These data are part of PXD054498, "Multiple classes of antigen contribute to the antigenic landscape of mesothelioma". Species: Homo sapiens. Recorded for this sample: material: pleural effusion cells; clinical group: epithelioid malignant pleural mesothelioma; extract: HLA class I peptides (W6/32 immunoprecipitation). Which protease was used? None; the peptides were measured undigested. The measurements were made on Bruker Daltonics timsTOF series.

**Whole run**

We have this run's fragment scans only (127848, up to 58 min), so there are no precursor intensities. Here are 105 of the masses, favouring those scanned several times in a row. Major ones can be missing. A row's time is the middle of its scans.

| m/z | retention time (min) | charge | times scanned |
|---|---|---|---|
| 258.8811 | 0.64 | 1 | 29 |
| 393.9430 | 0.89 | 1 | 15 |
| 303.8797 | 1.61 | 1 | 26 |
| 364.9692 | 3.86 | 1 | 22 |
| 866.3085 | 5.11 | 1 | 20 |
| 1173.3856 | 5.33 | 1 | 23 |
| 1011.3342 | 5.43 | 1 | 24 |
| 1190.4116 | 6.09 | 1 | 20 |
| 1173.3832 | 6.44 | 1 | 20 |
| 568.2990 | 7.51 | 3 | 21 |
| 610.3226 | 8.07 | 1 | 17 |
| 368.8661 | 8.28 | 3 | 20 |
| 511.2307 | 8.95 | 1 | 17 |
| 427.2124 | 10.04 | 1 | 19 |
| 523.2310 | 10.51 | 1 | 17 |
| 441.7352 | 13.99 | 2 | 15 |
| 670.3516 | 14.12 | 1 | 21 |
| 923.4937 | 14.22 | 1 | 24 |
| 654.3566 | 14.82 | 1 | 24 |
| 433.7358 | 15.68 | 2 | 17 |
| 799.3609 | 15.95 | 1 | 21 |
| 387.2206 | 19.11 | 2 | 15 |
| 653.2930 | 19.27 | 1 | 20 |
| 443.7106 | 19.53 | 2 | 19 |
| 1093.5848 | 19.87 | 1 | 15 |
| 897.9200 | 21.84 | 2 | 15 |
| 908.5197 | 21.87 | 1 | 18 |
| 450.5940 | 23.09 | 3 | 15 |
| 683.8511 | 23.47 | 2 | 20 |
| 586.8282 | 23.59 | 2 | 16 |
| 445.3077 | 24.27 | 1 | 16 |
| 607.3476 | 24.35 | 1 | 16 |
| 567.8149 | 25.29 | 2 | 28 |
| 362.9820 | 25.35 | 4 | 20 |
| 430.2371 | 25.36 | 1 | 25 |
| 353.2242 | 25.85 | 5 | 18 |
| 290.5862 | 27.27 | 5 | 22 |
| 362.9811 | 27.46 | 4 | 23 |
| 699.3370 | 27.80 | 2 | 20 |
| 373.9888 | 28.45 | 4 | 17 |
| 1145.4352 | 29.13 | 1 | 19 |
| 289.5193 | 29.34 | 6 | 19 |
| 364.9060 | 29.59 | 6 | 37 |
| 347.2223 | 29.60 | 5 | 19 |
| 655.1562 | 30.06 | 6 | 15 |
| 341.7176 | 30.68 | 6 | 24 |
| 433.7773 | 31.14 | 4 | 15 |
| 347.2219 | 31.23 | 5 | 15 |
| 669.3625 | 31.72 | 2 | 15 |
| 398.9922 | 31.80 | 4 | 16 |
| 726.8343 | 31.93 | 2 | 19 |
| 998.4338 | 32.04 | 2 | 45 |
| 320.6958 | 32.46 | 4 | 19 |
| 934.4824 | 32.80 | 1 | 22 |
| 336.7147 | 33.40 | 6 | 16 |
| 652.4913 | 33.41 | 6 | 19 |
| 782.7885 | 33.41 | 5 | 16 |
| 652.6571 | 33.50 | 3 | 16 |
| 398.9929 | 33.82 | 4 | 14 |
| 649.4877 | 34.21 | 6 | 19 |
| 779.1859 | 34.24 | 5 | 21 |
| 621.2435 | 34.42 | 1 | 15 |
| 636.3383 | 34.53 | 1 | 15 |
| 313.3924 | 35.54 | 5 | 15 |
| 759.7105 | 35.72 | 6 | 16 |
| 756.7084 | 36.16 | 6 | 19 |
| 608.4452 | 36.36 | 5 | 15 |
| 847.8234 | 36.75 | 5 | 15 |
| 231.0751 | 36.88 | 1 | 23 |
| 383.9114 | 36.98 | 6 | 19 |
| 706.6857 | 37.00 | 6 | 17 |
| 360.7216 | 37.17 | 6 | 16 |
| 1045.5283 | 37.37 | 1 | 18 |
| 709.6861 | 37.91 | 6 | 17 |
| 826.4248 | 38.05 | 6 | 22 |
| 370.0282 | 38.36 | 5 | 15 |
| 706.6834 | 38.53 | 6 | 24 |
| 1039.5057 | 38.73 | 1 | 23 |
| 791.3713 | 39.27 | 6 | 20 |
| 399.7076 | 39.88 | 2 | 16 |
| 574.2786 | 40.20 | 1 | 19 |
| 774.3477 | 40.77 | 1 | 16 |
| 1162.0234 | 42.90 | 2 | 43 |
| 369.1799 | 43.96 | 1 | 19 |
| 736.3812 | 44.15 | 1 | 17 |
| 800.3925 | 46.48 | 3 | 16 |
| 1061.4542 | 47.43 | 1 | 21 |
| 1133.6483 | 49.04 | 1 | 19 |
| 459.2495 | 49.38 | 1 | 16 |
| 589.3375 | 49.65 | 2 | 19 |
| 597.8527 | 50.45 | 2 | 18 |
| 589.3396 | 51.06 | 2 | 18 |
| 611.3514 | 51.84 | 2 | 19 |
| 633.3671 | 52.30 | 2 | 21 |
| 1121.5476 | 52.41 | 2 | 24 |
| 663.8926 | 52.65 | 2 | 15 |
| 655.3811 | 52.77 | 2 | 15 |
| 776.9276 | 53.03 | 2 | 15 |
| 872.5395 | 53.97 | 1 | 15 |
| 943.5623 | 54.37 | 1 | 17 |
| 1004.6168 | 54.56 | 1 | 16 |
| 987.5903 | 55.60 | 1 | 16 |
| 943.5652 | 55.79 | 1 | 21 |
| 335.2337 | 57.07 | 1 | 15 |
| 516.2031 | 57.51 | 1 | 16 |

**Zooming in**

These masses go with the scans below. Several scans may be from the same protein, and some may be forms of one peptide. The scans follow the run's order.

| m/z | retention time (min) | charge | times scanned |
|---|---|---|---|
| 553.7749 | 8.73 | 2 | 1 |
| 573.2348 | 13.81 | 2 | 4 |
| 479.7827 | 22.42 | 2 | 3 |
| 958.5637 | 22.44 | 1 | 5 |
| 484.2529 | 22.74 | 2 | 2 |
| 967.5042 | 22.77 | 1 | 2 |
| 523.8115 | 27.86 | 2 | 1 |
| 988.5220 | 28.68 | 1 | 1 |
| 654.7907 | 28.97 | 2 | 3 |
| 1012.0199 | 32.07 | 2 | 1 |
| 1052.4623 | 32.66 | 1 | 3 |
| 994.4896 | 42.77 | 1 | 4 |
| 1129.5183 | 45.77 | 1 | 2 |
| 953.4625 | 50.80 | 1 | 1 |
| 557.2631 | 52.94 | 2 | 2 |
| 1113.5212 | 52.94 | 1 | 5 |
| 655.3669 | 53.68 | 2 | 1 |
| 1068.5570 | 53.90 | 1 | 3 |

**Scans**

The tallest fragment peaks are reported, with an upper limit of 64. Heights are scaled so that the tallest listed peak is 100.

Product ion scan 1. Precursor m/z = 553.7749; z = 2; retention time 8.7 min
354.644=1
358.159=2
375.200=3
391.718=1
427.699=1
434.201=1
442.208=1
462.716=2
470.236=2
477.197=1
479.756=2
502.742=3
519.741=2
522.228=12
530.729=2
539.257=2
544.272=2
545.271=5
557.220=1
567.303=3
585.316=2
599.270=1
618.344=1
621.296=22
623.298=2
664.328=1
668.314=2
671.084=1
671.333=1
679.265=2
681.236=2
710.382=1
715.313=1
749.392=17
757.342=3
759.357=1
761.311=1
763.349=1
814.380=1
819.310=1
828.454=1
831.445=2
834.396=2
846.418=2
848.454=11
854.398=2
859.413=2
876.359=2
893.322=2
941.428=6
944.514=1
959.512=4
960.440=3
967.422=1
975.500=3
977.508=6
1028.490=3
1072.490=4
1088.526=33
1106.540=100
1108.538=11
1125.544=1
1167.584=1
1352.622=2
Ions assigned: 522.228 is y4 | 621.296 is y5 | 749.392 is y6 | 375.200 is y6 2+ | 848.454 is y7 | 977.508 is y8 | 358.159 is b3 | 585.316 is b5 | 828.454 is b7 | 831.445 is y7-NH3 | 567.303 is b5-H2O | 470.236 is b8-H2O 2+ | 545.271 is parent-NH3 2+ | 1106.540 is parent
Possible sequences:
- EEVKVSREM, probability 99%
Source protein: T-complex protein 1 subunit zeta (CCT6A, P40227)

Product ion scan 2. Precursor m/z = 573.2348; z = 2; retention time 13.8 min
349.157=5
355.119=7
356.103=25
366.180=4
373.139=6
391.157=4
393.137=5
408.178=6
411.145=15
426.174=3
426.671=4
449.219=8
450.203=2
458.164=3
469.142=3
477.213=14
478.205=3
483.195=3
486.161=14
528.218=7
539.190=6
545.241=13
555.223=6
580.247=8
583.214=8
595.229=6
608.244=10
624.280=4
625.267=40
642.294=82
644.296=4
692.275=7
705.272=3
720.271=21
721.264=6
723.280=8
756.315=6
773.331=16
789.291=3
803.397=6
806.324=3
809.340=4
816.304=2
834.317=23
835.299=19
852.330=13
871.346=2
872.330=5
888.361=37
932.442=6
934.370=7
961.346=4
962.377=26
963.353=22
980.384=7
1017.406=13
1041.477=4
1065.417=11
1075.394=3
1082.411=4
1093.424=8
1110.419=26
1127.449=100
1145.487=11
Ions assigned: 408.178 is y3 | 545.241 is y4 | 642.294 is y5 | 773.331 is y6 | 888.361 is y7 | 1017.406 is y8 | 373.139 is b3 | 852.330 is b7 | 426.671 is b7 2+ | 980.384 is b8 | 391.157 is y3-NH3 | 528.218 is y4-NH3 | 625.267 is y5-NH3 | 756.315 is y6-NH3 | 871.346 is y7-NH3 | 355.119 is b3-H2O | 356.103 is b3-NH3 | 486.161 is b4-H2O | 583.214 is b5-H2O | 720.271 is b6-H2O | 721.264 is b6-NH3 | 834.317 is b7-H2O | 835.299 is b7-NH3 | 962.377 is b8-H2O | 963.353 is b8-NH3 | 349.157 is internal PHN | 477.213 is internal PHNQ
Possible sequences:
- QEDMPHNQF, probability 99%
Source protein: Lysosomal-associated transmembrane protein 5 (LAPTM5, Q13571)

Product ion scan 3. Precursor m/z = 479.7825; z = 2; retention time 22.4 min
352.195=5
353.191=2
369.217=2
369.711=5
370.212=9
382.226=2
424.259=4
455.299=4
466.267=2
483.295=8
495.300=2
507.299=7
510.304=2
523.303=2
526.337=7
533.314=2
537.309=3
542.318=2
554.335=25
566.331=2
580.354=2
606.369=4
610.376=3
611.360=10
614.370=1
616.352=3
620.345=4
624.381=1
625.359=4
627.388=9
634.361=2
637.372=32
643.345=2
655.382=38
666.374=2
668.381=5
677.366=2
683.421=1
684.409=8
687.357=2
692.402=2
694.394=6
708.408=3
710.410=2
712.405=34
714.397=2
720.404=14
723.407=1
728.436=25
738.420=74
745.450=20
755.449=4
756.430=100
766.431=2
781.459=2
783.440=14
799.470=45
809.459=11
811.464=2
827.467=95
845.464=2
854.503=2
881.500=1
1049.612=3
Ions assigned: 745.450 is y7 | 370.212 is b3 | 483.295 is b4 | 554.335 is b5 | 655.382 is b6 | 756.430 is b7 | 827.467 is b8 | 353.191 is b3-NH3 | 466.267 is b4-NH3 | 537.309 is b5-NH3 | 637.372 is b6-H2O | 738.420 is b7-H2O | 369.711 is b7-H2O 2+ | 809.459 is b8-H2O | 455.299 is a4 | 526.337 is a5 | 627.388 is a6 | 728.436 is a7 | 799.470 is a8
Possible sequences:
- NVRIATTAL, probability 99%
Source protein: Lysosomal-associated transmembrane protein 5 (LAPTM5, Q13571)

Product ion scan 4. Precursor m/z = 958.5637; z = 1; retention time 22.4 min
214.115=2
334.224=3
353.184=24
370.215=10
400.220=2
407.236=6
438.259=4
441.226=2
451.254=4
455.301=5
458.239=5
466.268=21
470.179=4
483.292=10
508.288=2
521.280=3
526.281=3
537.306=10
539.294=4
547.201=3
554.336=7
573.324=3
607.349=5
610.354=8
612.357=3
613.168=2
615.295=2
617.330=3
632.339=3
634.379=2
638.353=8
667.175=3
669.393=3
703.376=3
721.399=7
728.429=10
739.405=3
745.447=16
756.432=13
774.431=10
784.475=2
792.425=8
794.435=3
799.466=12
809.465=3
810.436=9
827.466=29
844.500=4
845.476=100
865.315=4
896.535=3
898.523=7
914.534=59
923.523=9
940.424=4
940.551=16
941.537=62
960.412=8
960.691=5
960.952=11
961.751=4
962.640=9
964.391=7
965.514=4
Same neutral mass as scan 3, at another charge and at about the same time. The peaks in common include scan 3's b3, b4, b5, b7, b8 and y7.
Ions assigned: 745.447 is y7 | 844.500 is y8 | 214.115 is b2 | 370.215 is b3 | 483.292 is b4 | 554.336 is b5 | 756.432 is b7 | 827.466 is b8 | 728.429 is y7-NH3 | 466.268 is b4-NH3 | 537.306 is b5-NH3 | 638.353 is b6-NH3 | 739.405 is b7-NH3 | 809.465 is b8-H2O | 810.436 is b8-NH3 | 455.301 is a4 | 799.466 is a8 | 940.551 is parent-H2O | 941.537 is parent-NH3
Possible sequences:
- NVRIATTAL, probability 99%
Source protein: Lysosomal-associated transmembrane protein 5 (LAPTM5, Q13571)

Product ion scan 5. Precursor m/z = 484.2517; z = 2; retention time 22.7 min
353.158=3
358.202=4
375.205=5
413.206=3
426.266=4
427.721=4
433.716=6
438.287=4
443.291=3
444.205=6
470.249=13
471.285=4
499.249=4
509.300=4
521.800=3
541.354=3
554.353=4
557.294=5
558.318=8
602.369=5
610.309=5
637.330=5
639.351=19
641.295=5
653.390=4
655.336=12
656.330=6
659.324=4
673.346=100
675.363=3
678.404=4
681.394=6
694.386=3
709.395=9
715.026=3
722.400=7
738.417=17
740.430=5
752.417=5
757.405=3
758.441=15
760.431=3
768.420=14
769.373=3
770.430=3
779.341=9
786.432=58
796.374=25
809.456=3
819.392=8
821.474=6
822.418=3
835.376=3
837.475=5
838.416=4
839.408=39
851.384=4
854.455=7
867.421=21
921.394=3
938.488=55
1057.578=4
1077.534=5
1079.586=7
Ions assigned: 610.309 is y5 | 839.408 is y8 | 358.202 is b4 | 471.285 is b5 | 558.318 is b6 | 673.346 is b7 | 786.432 is b8 | 655.336 is b7-H2O | 656.330 is b7-NH3 | 768.420 is b8-H2O | 443.291 is a5 | 758.441 is a8
Possible sequences:
- KTAGLSDLY, probability 98%
Source protein: Tumor susceptibility gene 101 protein (TSG101, Q99816)

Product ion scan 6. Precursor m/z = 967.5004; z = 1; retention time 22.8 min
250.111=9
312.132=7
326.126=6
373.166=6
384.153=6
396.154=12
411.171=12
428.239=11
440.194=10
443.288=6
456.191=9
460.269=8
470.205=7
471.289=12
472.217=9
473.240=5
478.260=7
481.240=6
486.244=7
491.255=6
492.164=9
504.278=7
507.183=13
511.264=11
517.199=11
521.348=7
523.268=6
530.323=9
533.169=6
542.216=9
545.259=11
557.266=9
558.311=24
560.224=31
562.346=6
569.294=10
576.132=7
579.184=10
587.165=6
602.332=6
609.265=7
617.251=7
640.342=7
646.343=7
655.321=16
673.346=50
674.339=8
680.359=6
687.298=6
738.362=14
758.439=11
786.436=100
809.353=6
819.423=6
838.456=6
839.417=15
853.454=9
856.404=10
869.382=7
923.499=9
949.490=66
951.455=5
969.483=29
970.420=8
Same neutral mass as scan 5, at another charge and at about the same time. Shared peaks include that scan's b5, b6, b7, b8 and y8.
Ions assigned: 738.362 is y7 | 839.417 is y8 | 471.289 is b5 | 558.311 is b6 | 673.346 is b7 | 786.436 is b8 | 655.321 is b7-H2O | 443.288 is a5 | 530.323 is a6 | 758.439 is a8 | 949.490 is parent-H2O | 373.166 is internal GLSD | 674.339 is b7 13C
Possible sequences:
- KTAGLSDLY, probability 99%
Source protein: Tumor susceptibility gene 101 protein (TSG101, Q99816)

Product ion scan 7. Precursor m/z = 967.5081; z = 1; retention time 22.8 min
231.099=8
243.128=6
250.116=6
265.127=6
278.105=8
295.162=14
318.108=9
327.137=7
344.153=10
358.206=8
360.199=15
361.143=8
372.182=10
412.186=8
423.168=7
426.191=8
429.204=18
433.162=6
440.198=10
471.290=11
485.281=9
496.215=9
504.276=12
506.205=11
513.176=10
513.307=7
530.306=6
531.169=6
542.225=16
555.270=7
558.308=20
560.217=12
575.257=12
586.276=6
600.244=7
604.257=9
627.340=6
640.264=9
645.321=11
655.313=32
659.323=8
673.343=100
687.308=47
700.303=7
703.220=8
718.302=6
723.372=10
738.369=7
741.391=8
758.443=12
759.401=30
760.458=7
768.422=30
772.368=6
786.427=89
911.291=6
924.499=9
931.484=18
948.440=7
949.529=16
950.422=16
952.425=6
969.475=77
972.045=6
The same precursor as scan 6 and at about the same time. Shared peaks include that scan's b5, b6, b7, b8 and y7.
Ions assigned: 295.162 is y2 | 738.369 is y7 | 358.206 is b4 | 471.290 is b5 | 558.308 is b6 | 673.343 is b7 | 786.427 is b8 | 768.422 is b8-H2O | 758.443 is a8
Possible sequences:
- KTAGLSDLY, probability 98%
Source protein: Tumor susceptibility gene 101 protein (TSG101, Q99816)

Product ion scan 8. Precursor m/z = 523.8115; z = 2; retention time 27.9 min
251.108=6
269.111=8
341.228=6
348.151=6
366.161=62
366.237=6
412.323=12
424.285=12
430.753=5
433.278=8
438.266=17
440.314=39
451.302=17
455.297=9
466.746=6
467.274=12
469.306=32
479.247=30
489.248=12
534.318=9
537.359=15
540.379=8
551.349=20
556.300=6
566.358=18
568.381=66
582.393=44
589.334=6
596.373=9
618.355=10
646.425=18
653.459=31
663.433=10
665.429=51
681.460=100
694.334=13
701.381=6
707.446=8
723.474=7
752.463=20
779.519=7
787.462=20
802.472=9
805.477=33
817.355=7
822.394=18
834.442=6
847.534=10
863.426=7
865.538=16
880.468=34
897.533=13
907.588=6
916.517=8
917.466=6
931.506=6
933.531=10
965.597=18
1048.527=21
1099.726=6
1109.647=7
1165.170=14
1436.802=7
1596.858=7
Ions assigned: 269.111 is y2 | 366.161 is y3 | 479.247 is y4 | 805.477 is y7 | 933.531 is y8 | 467.274 is y8 2+ | 469.306 is b4 | 568.381 is b5 | 681.460 is b6 | 341.228 is b6 2+ | 865.538 is b8 | 433.278 is b8 2+ | 251.108 is y2-H2O | 348.151 is y3-H2O | 787.462 is y7-H2O | 916.517 is y8-NH3 | 451.302 is b4-H2O | 551.349 is b5-NH3 | 663.433 is b6-H2O | 847.534 is b8-H2O | 424.285 is b8-H2O 2+ | 540.379 is a5 | 653.459 is a6 | 440.314 is internal KVVL | 455.297 is internal QKVV
Possible sequences:
- LQKVVLPSY, probability 99%
Source protein: Lysosomal-associated transmembrane protein 5 (LAPTM5, Q13571)

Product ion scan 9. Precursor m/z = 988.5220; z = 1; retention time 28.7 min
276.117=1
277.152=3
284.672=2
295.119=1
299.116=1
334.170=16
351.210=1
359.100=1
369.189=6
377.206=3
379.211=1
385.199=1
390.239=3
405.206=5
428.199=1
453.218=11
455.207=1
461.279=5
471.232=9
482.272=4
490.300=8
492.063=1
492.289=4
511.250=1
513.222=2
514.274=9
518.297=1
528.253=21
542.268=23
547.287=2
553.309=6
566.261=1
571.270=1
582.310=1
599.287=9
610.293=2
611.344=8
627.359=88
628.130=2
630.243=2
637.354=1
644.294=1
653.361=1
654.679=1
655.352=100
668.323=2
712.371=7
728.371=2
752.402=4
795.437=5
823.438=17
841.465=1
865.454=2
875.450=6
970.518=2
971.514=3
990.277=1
Ions assigned: 334.170 is y3 | 471.232 is y4 | 528.253 is y5 | 599.287 is y6 | 712.371 is y7 | 875.450 is y8 | 277.152 is b2 | 390.239 is b3 | 461.279 is b4 | 518.297 is b5 | 655.352 is b6 | 752.402 is b7 | 823.438 is b8 | 453.218 is y4-H2O | 637.354 is b6-H2O | 490.300 is a5 | 627.359 is a6 | 795.437 is a8 | 970.518 is parent-H2O | 379.211 is internal IAGH | 405.206 is internal YIAG
Possible sequences:
- IYIAGHPAF, probability 99%
Source protein: Heterogeneous nuclear ribonucleoprotein L (HNRNPL, P14866)

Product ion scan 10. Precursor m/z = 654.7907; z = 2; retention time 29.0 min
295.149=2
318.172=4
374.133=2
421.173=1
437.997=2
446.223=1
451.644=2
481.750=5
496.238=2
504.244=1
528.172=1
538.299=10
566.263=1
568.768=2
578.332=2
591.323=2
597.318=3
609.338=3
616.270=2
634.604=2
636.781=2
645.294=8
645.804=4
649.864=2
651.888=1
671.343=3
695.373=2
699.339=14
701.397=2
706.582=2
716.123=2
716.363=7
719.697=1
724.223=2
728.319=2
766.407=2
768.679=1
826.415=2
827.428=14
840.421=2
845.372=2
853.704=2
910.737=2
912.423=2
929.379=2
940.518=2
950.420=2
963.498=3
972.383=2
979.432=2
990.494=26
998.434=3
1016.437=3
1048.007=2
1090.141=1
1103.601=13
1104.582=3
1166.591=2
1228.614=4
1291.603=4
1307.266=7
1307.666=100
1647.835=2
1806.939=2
Ions assigned: no assignments
Possible sequences: unidentified

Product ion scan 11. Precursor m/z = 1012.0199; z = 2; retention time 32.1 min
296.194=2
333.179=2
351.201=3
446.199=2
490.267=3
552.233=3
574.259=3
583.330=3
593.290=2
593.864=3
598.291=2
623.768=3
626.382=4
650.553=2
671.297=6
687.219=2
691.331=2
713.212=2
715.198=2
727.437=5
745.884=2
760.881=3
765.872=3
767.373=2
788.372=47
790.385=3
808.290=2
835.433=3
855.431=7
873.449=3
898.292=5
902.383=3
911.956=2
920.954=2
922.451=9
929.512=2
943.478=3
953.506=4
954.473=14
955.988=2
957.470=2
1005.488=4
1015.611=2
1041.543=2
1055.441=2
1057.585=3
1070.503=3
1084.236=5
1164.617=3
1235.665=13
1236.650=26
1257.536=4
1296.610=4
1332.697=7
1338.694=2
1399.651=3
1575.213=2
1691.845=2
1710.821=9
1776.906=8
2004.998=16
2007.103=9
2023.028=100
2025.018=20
Ions assigned: 691.331 is y6 | 788.372 is y7 | 1070.503 is y11 | 1296.610 is y13 | 855.431 is y17 2+ | 911.956 is y18 2+ | 626.382 is b6 | 727.437 is b7 | 953.506 is b9 | 1164.617 is b12 | 1235.665 is b13 | 1332.697 is b14 | 1776.906 is b18 | 1691.845 is y17-H2O | 296.194 is b3-H2O | 2023.028 is parent | 671.297 is internal PPPYSE
Possible sequences:
- LSLPSKTPEGGPAPPPYSEV, probability 90%
Source protein: Lysosomal-associated transmembrane protein 5 (LAPTM5, Q13571)

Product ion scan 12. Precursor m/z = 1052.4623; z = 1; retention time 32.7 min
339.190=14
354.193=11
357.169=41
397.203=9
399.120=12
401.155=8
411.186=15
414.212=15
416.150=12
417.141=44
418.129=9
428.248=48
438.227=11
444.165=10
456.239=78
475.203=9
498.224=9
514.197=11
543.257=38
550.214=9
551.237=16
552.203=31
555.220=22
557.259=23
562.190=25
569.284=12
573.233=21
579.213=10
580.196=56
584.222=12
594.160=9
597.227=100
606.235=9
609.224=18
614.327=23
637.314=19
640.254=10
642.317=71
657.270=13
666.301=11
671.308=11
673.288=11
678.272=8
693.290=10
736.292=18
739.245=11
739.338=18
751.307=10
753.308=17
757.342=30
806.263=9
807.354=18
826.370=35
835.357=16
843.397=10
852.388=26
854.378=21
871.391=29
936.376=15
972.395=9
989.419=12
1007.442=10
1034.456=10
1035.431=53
Ions assigned: 597.227 is y4 | 753.308 is y6 | 852.388 is y7 | 357.169 is b4 | 456.239 is b5 | 642.317 is b6 | 757.342 is b7 | 871.391 is b8 | 579.213 is y4-H2O | 580.196 is y4-NH3 | 678.272 is y5-H2O | 736.292 is y6-NH3 | 835.357 is y7-NH3 | 438.227 is b5-H2O | 739.338 is b7-H2O | 854.378 is b8-NH3 | 428.248 is a5 | 614.327 is a6 | 843.397 is a8 | 1034.456 is parent-H2O | 1035.431 is parent-NH3 | 416.150 is internal WDN
Possible sequences:
- AEVGVWDNY, probability 99%
Source protein: T-complex protein 1 subunit zeta (CCT6A, P40227)

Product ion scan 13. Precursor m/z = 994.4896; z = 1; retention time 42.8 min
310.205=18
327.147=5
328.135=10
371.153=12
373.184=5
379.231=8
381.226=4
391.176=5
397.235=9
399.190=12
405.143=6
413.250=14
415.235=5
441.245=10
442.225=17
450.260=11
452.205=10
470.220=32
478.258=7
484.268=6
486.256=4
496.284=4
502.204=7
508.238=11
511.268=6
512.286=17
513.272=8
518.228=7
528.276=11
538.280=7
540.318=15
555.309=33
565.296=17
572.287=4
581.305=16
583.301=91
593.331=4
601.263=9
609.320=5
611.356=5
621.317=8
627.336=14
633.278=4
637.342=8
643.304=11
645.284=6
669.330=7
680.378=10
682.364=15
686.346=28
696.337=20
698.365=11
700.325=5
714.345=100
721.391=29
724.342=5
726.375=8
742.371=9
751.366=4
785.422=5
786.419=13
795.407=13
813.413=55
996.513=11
Ions assigned: 721.391 is y6 | 371.153 is b4 | 470.220 is b5 | 583.301 is b6 | 714.345 is b7 | 813.413 is b8 | 565.296 is b6-H2O | 696.337 is b7-H2O | 795.407 is b8-H2O | 442.225 is a5 | 555.309 is a6 | 686.346 is a7 | 785.422 is a8 | 310.205 is internal PVL | 397.235 is internal SPVL | 399.190 is internal DSPV | 441.245 is internal PVLM | 540.318 is internal PVLMV
Possible sequences:
- ADSPVLMVY, probability 99%
Source protein: Heterogeneous nuclear ribonucleoprotein L (HNRNPL, P14866)

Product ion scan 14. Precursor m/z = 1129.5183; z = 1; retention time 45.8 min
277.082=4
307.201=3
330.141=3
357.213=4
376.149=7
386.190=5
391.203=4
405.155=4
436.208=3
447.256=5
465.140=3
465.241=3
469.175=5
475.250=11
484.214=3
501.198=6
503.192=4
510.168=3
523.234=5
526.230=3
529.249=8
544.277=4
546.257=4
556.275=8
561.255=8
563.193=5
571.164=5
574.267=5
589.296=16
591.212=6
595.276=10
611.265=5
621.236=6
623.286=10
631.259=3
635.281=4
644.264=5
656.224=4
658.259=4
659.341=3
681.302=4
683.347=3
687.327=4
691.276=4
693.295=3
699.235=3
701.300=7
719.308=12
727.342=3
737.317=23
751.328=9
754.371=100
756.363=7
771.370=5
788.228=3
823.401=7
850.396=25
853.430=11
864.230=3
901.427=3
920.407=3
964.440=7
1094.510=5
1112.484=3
Ions assigned: 556.275 is y4 | 754.371 is y6 | 853.430 is y7 | 277.082 is b2 | 376.149 is b3 | 574.267 is b5 | 737.317 is b6 | 850.396 is b7 | 964.440 is b8 | 719.308 is b6-H2O | 546.257 is a5 | 1112.484 is parent-NH3 | 475.250 is internal PTYL | 589.296 is internal PTYLN
Possible sequences:
- M[Oxidation]EVPTYLNF, probability 99%
Source protein: Lysosomal-associated transmembrane protein 5 (LAPTM5, Q13571)

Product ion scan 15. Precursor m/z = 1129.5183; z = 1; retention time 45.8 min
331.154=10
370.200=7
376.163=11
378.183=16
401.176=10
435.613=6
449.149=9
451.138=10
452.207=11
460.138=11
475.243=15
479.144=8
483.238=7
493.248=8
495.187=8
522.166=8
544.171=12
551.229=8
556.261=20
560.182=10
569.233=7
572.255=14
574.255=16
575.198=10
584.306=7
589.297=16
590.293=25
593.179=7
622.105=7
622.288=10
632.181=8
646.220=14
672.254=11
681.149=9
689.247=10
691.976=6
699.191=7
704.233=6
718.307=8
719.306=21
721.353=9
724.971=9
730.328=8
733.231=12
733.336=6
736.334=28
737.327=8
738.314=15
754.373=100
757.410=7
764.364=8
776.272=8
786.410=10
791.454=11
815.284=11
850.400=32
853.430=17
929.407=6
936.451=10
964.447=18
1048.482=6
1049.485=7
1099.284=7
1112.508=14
Same precursor as scan 14 and at about the same time. The peaks in common include that scan's b5, b6, b7, b8, y4, y6 and y7.
Ions assigned: 556.261 is y4 | 754.373 is y6 | 853.430 is y7 | 376.163 is b3 | 574.255 is b5 | 737.327 is b6 | 850.400 is b7 | 964.447 is b8 | 719.306 is b6-H2O | 786.410 is b7-CH4SO | 936.451 is a8 | 1112.508 is parent-NH3 | 589.297 is internal PTYLN
Possible sequences:
- M[Oxidation]EVPTYLNF, probability 99%
Source protein: Lysosomal-associated transmembrane protein 5 (LAPTM5, Q13571)

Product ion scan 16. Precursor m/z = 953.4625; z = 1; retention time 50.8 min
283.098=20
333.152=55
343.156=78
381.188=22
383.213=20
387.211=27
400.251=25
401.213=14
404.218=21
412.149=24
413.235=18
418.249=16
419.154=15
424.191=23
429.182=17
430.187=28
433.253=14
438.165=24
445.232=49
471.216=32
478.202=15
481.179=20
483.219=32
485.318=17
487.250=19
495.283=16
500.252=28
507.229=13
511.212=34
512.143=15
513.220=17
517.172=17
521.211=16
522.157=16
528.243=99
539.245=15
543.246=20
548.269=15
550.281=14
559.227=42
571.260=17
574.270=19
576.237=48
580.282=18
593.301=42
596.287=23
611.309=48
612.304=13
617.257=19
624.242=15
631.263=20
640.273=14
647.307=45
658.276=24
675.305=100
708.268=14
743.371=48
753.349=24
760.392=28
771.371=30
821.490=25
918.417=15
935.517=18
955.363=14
Ions assigned: 611.309 is y5 | 343.156 is b3 | 471.216 is b4 | 528.243 is b5 | 675.305 is b6 | 511.212 is b5-NH3 | 658.276 is b6-NH3 | 771.371 is b7-NH3 | 647.307 is a6 | 333.152 is internal QGF | 612.304 is y5 13C
Possible sequences:
- NEVQGFLF, probability 99%
Source protein: UDP-glucose:glycoprotein glucosyltransferase 2 (UGGT2, Q9NYU1)

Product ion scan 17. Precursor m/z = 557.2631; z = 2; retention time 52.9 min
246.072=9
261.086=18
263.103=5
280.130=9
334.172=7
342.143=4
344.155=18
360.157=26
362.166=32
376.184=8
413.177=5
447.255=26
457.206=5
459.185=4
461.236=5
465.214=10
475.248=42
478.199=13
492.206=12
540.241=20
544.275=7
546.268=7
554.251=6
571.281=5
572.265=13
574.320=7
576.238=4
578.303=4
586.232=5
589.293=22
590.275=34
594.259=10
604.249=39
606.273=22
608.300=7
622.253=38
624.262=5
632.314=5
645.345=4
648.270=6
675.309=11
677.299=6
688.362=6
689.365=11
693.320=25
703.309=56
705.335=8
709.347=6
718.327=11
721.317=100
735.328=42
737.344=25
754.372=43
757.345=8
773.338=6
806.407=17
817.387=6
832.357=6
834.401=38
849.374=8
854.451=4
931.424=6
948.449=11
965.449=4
Compared with scan 14, this peptide measures about 16.00 Da lighter. Recurring here: that scan's y6. Shifted by that mass: scan 14's b2 to 261.086, b3 to 360.157, b6 to 721.317, b7 to 834.401, b8 to 948.449.
Ions assigned: 280.130 is y2 | 754.372 is y6 | 261.086 is b2 | 360.157 is b3 | 457.206 is b4 | 721.317 is b6 | 834.401 is b7 | 948.449 is b8 | 263.103 is y2-NH3 | 376.184 is y3-NH3 | 737.344 is y6-NH3 | 965.449 is y8-NH3 | 342.143 is b3-H2O | 540.241 is b5-H2O | 703.309 is b6-H2O | 931.424 is b8-NH3 | 693.320 is a6 | 806.407 is a7 | 344.155 is internal PTY-H2O | 362.166 is internal PTY | 461.236 is internal VPTY | 475.248 is internal PTYL | 589.293 is internal PTYLN
Possible sequences:
- MEVPTYLNF, probability 99%
Source protein: Lysosomal-associated transmembrane protein 5 (LAPTM5, Q13571)

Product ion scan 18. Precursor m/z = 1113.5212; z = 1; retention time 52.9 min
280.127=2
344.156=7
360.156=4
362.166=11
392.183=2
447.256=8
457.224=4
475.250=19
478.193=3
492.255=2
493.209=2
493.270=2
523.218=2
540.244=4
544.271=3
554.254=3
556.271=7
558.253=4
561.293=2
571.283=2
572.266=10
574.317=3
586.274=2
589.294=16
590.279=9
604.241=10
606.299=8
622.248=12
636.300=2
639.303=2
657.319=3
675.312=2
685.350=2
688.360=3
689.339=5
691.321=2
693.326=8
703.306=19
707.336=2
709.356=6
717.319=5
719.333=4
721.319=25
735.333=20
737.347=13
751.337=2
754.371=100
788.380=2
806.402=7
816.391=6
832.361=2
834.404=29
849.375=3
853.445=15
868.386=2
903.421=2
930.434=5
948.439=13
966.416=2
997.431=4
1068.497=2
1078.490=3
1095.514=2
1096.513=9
The same neutral mass as scan 17, at another charge and at about the same time. Recurring here: that scan's b3, b6, b7, b8, y2 and y6.
Ions assigned: 280.127 is y2 | 556.271 is y4 | 657.319 is y5 | 754.371 is y6 | 853.445 is y7 | 360.156 is b3 | 558.253 is b5 | 721.319 is b6 | 834.404 is b7 | 948.439 is b8 | 639.303 is y5-H2O | 737.347 is y6-NH3 | 540.244 is b5-H2O | 703.306 is b6-H2O | 816.391 is b7-H2O | 930.434 is b8-H2O | 693.326 is a6 | 806.402 is a7 | 1095.514 is parent-H2O | 1096.513 is parent-NH3 | 344.156 is internal PTY-H2O | 362.166 is internal PTY | 475.250 is internal PTYL | 589.294 is internal PTYLN
Possible sequences:
- MEVPTYLNF, probability 99%
Source protein: Lysosomal-associated transmembrane protein 5 (LAPTM5, Q13571)

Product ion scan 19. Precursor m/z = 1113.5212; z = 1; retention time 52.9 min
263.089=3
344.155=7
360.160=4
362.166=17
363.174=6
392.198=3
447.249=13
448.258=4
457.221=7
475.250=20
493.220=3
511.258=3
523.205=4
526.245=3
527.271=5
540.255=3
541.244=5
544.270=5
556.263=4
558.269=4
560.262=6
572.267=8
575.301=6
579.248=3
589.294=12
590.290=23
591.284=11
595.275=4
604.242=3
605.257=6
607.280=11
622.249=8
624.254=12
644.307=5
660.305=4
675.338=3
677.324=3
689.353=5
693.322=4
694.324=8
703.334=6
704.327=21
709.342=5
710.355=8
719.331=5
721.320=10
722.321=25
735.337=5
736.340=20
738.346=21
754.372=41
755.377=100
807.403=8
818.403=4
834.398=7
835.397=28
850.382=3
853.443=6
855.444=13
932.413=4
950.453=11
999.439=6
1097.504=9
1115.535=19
The same precursor as scan 18 and at about the same time. The peaks in common include scan 18's b3, b6, b7, y4, y6 and y7.
Ions assigned: 556.263 is y4 | 754.372 is y6 | 853.443 is y7 | 360.160 is b3 | 457.221 is b4 | 558.269 is b5 | 721.320 is b6 | 834.398 is b7 | 736.340 is y6-H2O | 540.255 is b5-H2O | 703.334 is b6-H2O | 693.322 is a6
Possible sequences:
- MEVPTYLNF, probability 99%
Source protein: Lysosomal-associated transmembrane protein 5 (LAPTM5, Q13571)

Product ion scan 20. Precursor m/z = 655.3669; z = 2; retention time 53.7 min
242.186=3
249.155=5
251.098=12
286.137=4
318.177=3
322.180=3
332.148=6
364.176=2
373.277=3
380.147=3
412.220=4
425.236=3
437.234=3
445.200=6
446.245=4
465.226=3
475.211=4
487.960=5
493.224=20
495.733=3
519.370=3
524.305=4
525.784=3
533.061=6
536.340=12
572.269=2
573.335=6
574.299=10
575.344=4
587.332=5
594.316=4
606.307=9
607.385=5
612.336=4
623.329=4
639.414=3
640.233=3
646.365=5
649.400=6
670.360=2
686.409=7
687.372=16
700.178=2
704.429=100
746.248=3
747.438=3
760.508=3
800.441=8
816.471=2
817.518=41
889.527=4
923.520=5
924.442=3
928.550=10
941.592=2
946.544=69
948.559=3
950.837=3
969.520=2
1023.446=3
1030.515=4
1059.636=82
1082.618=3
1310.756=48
Ions assigned: 373.277 is y3 | 536.340 is y4 | 607.385 is y5 | 704.429 is y6 | 817.518 is y7 | 946.544 is y8 | 1059.636 is y9 | 251.098 is b2 | 364.176 is b3 | 493.224 is b4 | 606.307 is b5 | 242.186 is y2-H2O | 928.550 is y8-H2O | 475.211 is b4-H2O | 465.226 is a4 | 646.365 is parent-H2O 2+ | 573.335 is internal PAYLK
Possible sequences:
- SYIELPAYLKL, probability 99%
Source protein: Lysosomal-associated transmembrane protein 5 (LAPTM5, Q13571)

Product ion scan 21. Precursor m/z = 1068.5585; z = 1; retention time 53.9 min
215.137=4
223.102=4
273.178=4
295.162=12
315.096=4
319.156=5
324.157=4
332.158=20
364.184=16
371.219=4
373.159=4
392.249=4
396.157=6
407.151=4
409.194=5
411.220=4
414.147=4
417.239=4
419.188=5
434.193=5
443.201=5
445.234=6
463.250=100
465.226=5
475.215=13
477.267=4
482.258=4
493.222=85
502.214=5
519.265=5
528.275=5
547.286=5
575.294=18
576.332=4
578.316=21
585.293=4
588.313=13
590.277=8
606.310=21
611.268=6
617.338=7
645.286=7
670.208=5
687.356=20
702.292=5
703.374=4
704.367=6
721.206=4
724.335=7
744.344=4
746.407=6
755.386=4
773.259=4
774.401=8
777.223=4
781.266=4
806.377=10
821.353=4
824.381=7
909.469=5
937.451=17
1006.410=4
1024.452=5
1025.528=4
Compared with scan 20, this peptide measures about 241.17 Da lighter. The peaks in common include scan 20's b3, b4 and b5. Moved by the same mass: scan 20's y6 to 463.250 (y4 here).
Ions assigned: 295.162 is y2 | 463.250 is y4 | 576.332 is y5 | 364.184 is b3 | 493.222 is b4 | 606.310 is b5 | 703.374 is b6 | 774.401 is b7 | 937.451 is b8 | 445.234 is y4-H2O | 687.356 is y6-H2O | 475.215 is b4-H2O | 223.102 is a2 | 465.226 is a4 | 578.316 is a5 | 746.407 is a7 | 909.469 is a8 | 332.158 is internal PAY | 411.220 is internal ELPA
Possible sequences:
- SYIELPAYL, probability 99%
Source protein: Lysosomal-associated transmembrane protein 5 (LAPTM5, Q13571)

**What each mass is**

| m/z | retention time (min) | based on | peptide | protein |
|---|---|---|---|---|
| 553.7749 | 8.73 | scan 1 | EEVKVSREM | CCT6A |
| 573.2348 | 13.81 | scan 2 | QEDMPHNQF | LAPTM5 |
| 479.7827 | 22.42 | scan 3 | NVRIATTAL | LAPTM5 |
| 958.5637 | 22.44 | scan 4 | NVRIATTAL | LAPTM5 |
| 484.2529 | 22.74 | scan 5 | KTAGLSDLY | TSG101 |
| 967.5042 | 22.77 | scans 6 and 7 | KTAGLSDLY | TSG101 |
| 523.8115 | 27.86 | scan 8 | LQKVVLPSY | LAPTM5 |
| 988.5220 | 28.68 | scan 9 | IYIAGHPAF | HNRNPL |
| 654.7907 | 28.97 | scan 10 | not assigned | - |
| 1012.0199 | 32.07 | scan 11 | LSLPSKTPEGGPAPPPYSEV | LAPTM5 |
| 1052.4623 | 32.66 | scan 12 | AEVGVWDNY | CCT6A |
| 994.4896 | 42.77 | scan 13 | ADSPVLMVY | HNRNPL |
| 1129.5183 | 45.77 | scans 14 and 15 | M[Oxidation]EVPTYLNF | LAPTM5 |
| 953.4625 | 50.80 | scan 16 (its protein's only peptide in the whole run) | NEVQGFLF | UGGT2 (rests on one peptide) |
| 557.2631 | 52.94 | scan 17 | MEVPTYLNF | LAPTM5 |
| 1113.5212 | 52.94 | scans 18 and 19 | MEVPTYLNF | LAPTM5 |
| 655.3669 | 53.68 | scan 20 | SYIELPAYLKL | LAPTM5 |
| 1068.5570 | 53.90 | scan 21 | SYIELPAYL | LAPTM5 |

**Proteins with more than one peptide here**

- Scans 1 and 12: 2 peptides of T-complex protein 1 subunit zeta (CCT6A, P40227). These scans cover residues 135-143 and 490-498 of its 531 residues.
- Scans 2, 3, 4, 8, 11, 14, 15, 17, 18, 19, 20 and 21: 7 peptides of Lysosomal-associated transmembrane protein 5 (LAPTM5, Q13571). These scans cover residues 16-24, 113-123, 156-164, 176-184, 231-239 and 243-262 of its 262 residues.
- Scans 9 and 13: 2 peptides of Heterogeneous nuclear ribonucleoprotein L (HNRNPL, P14866). These scans cover residues 162-170 and 379-387 of its 589 residues.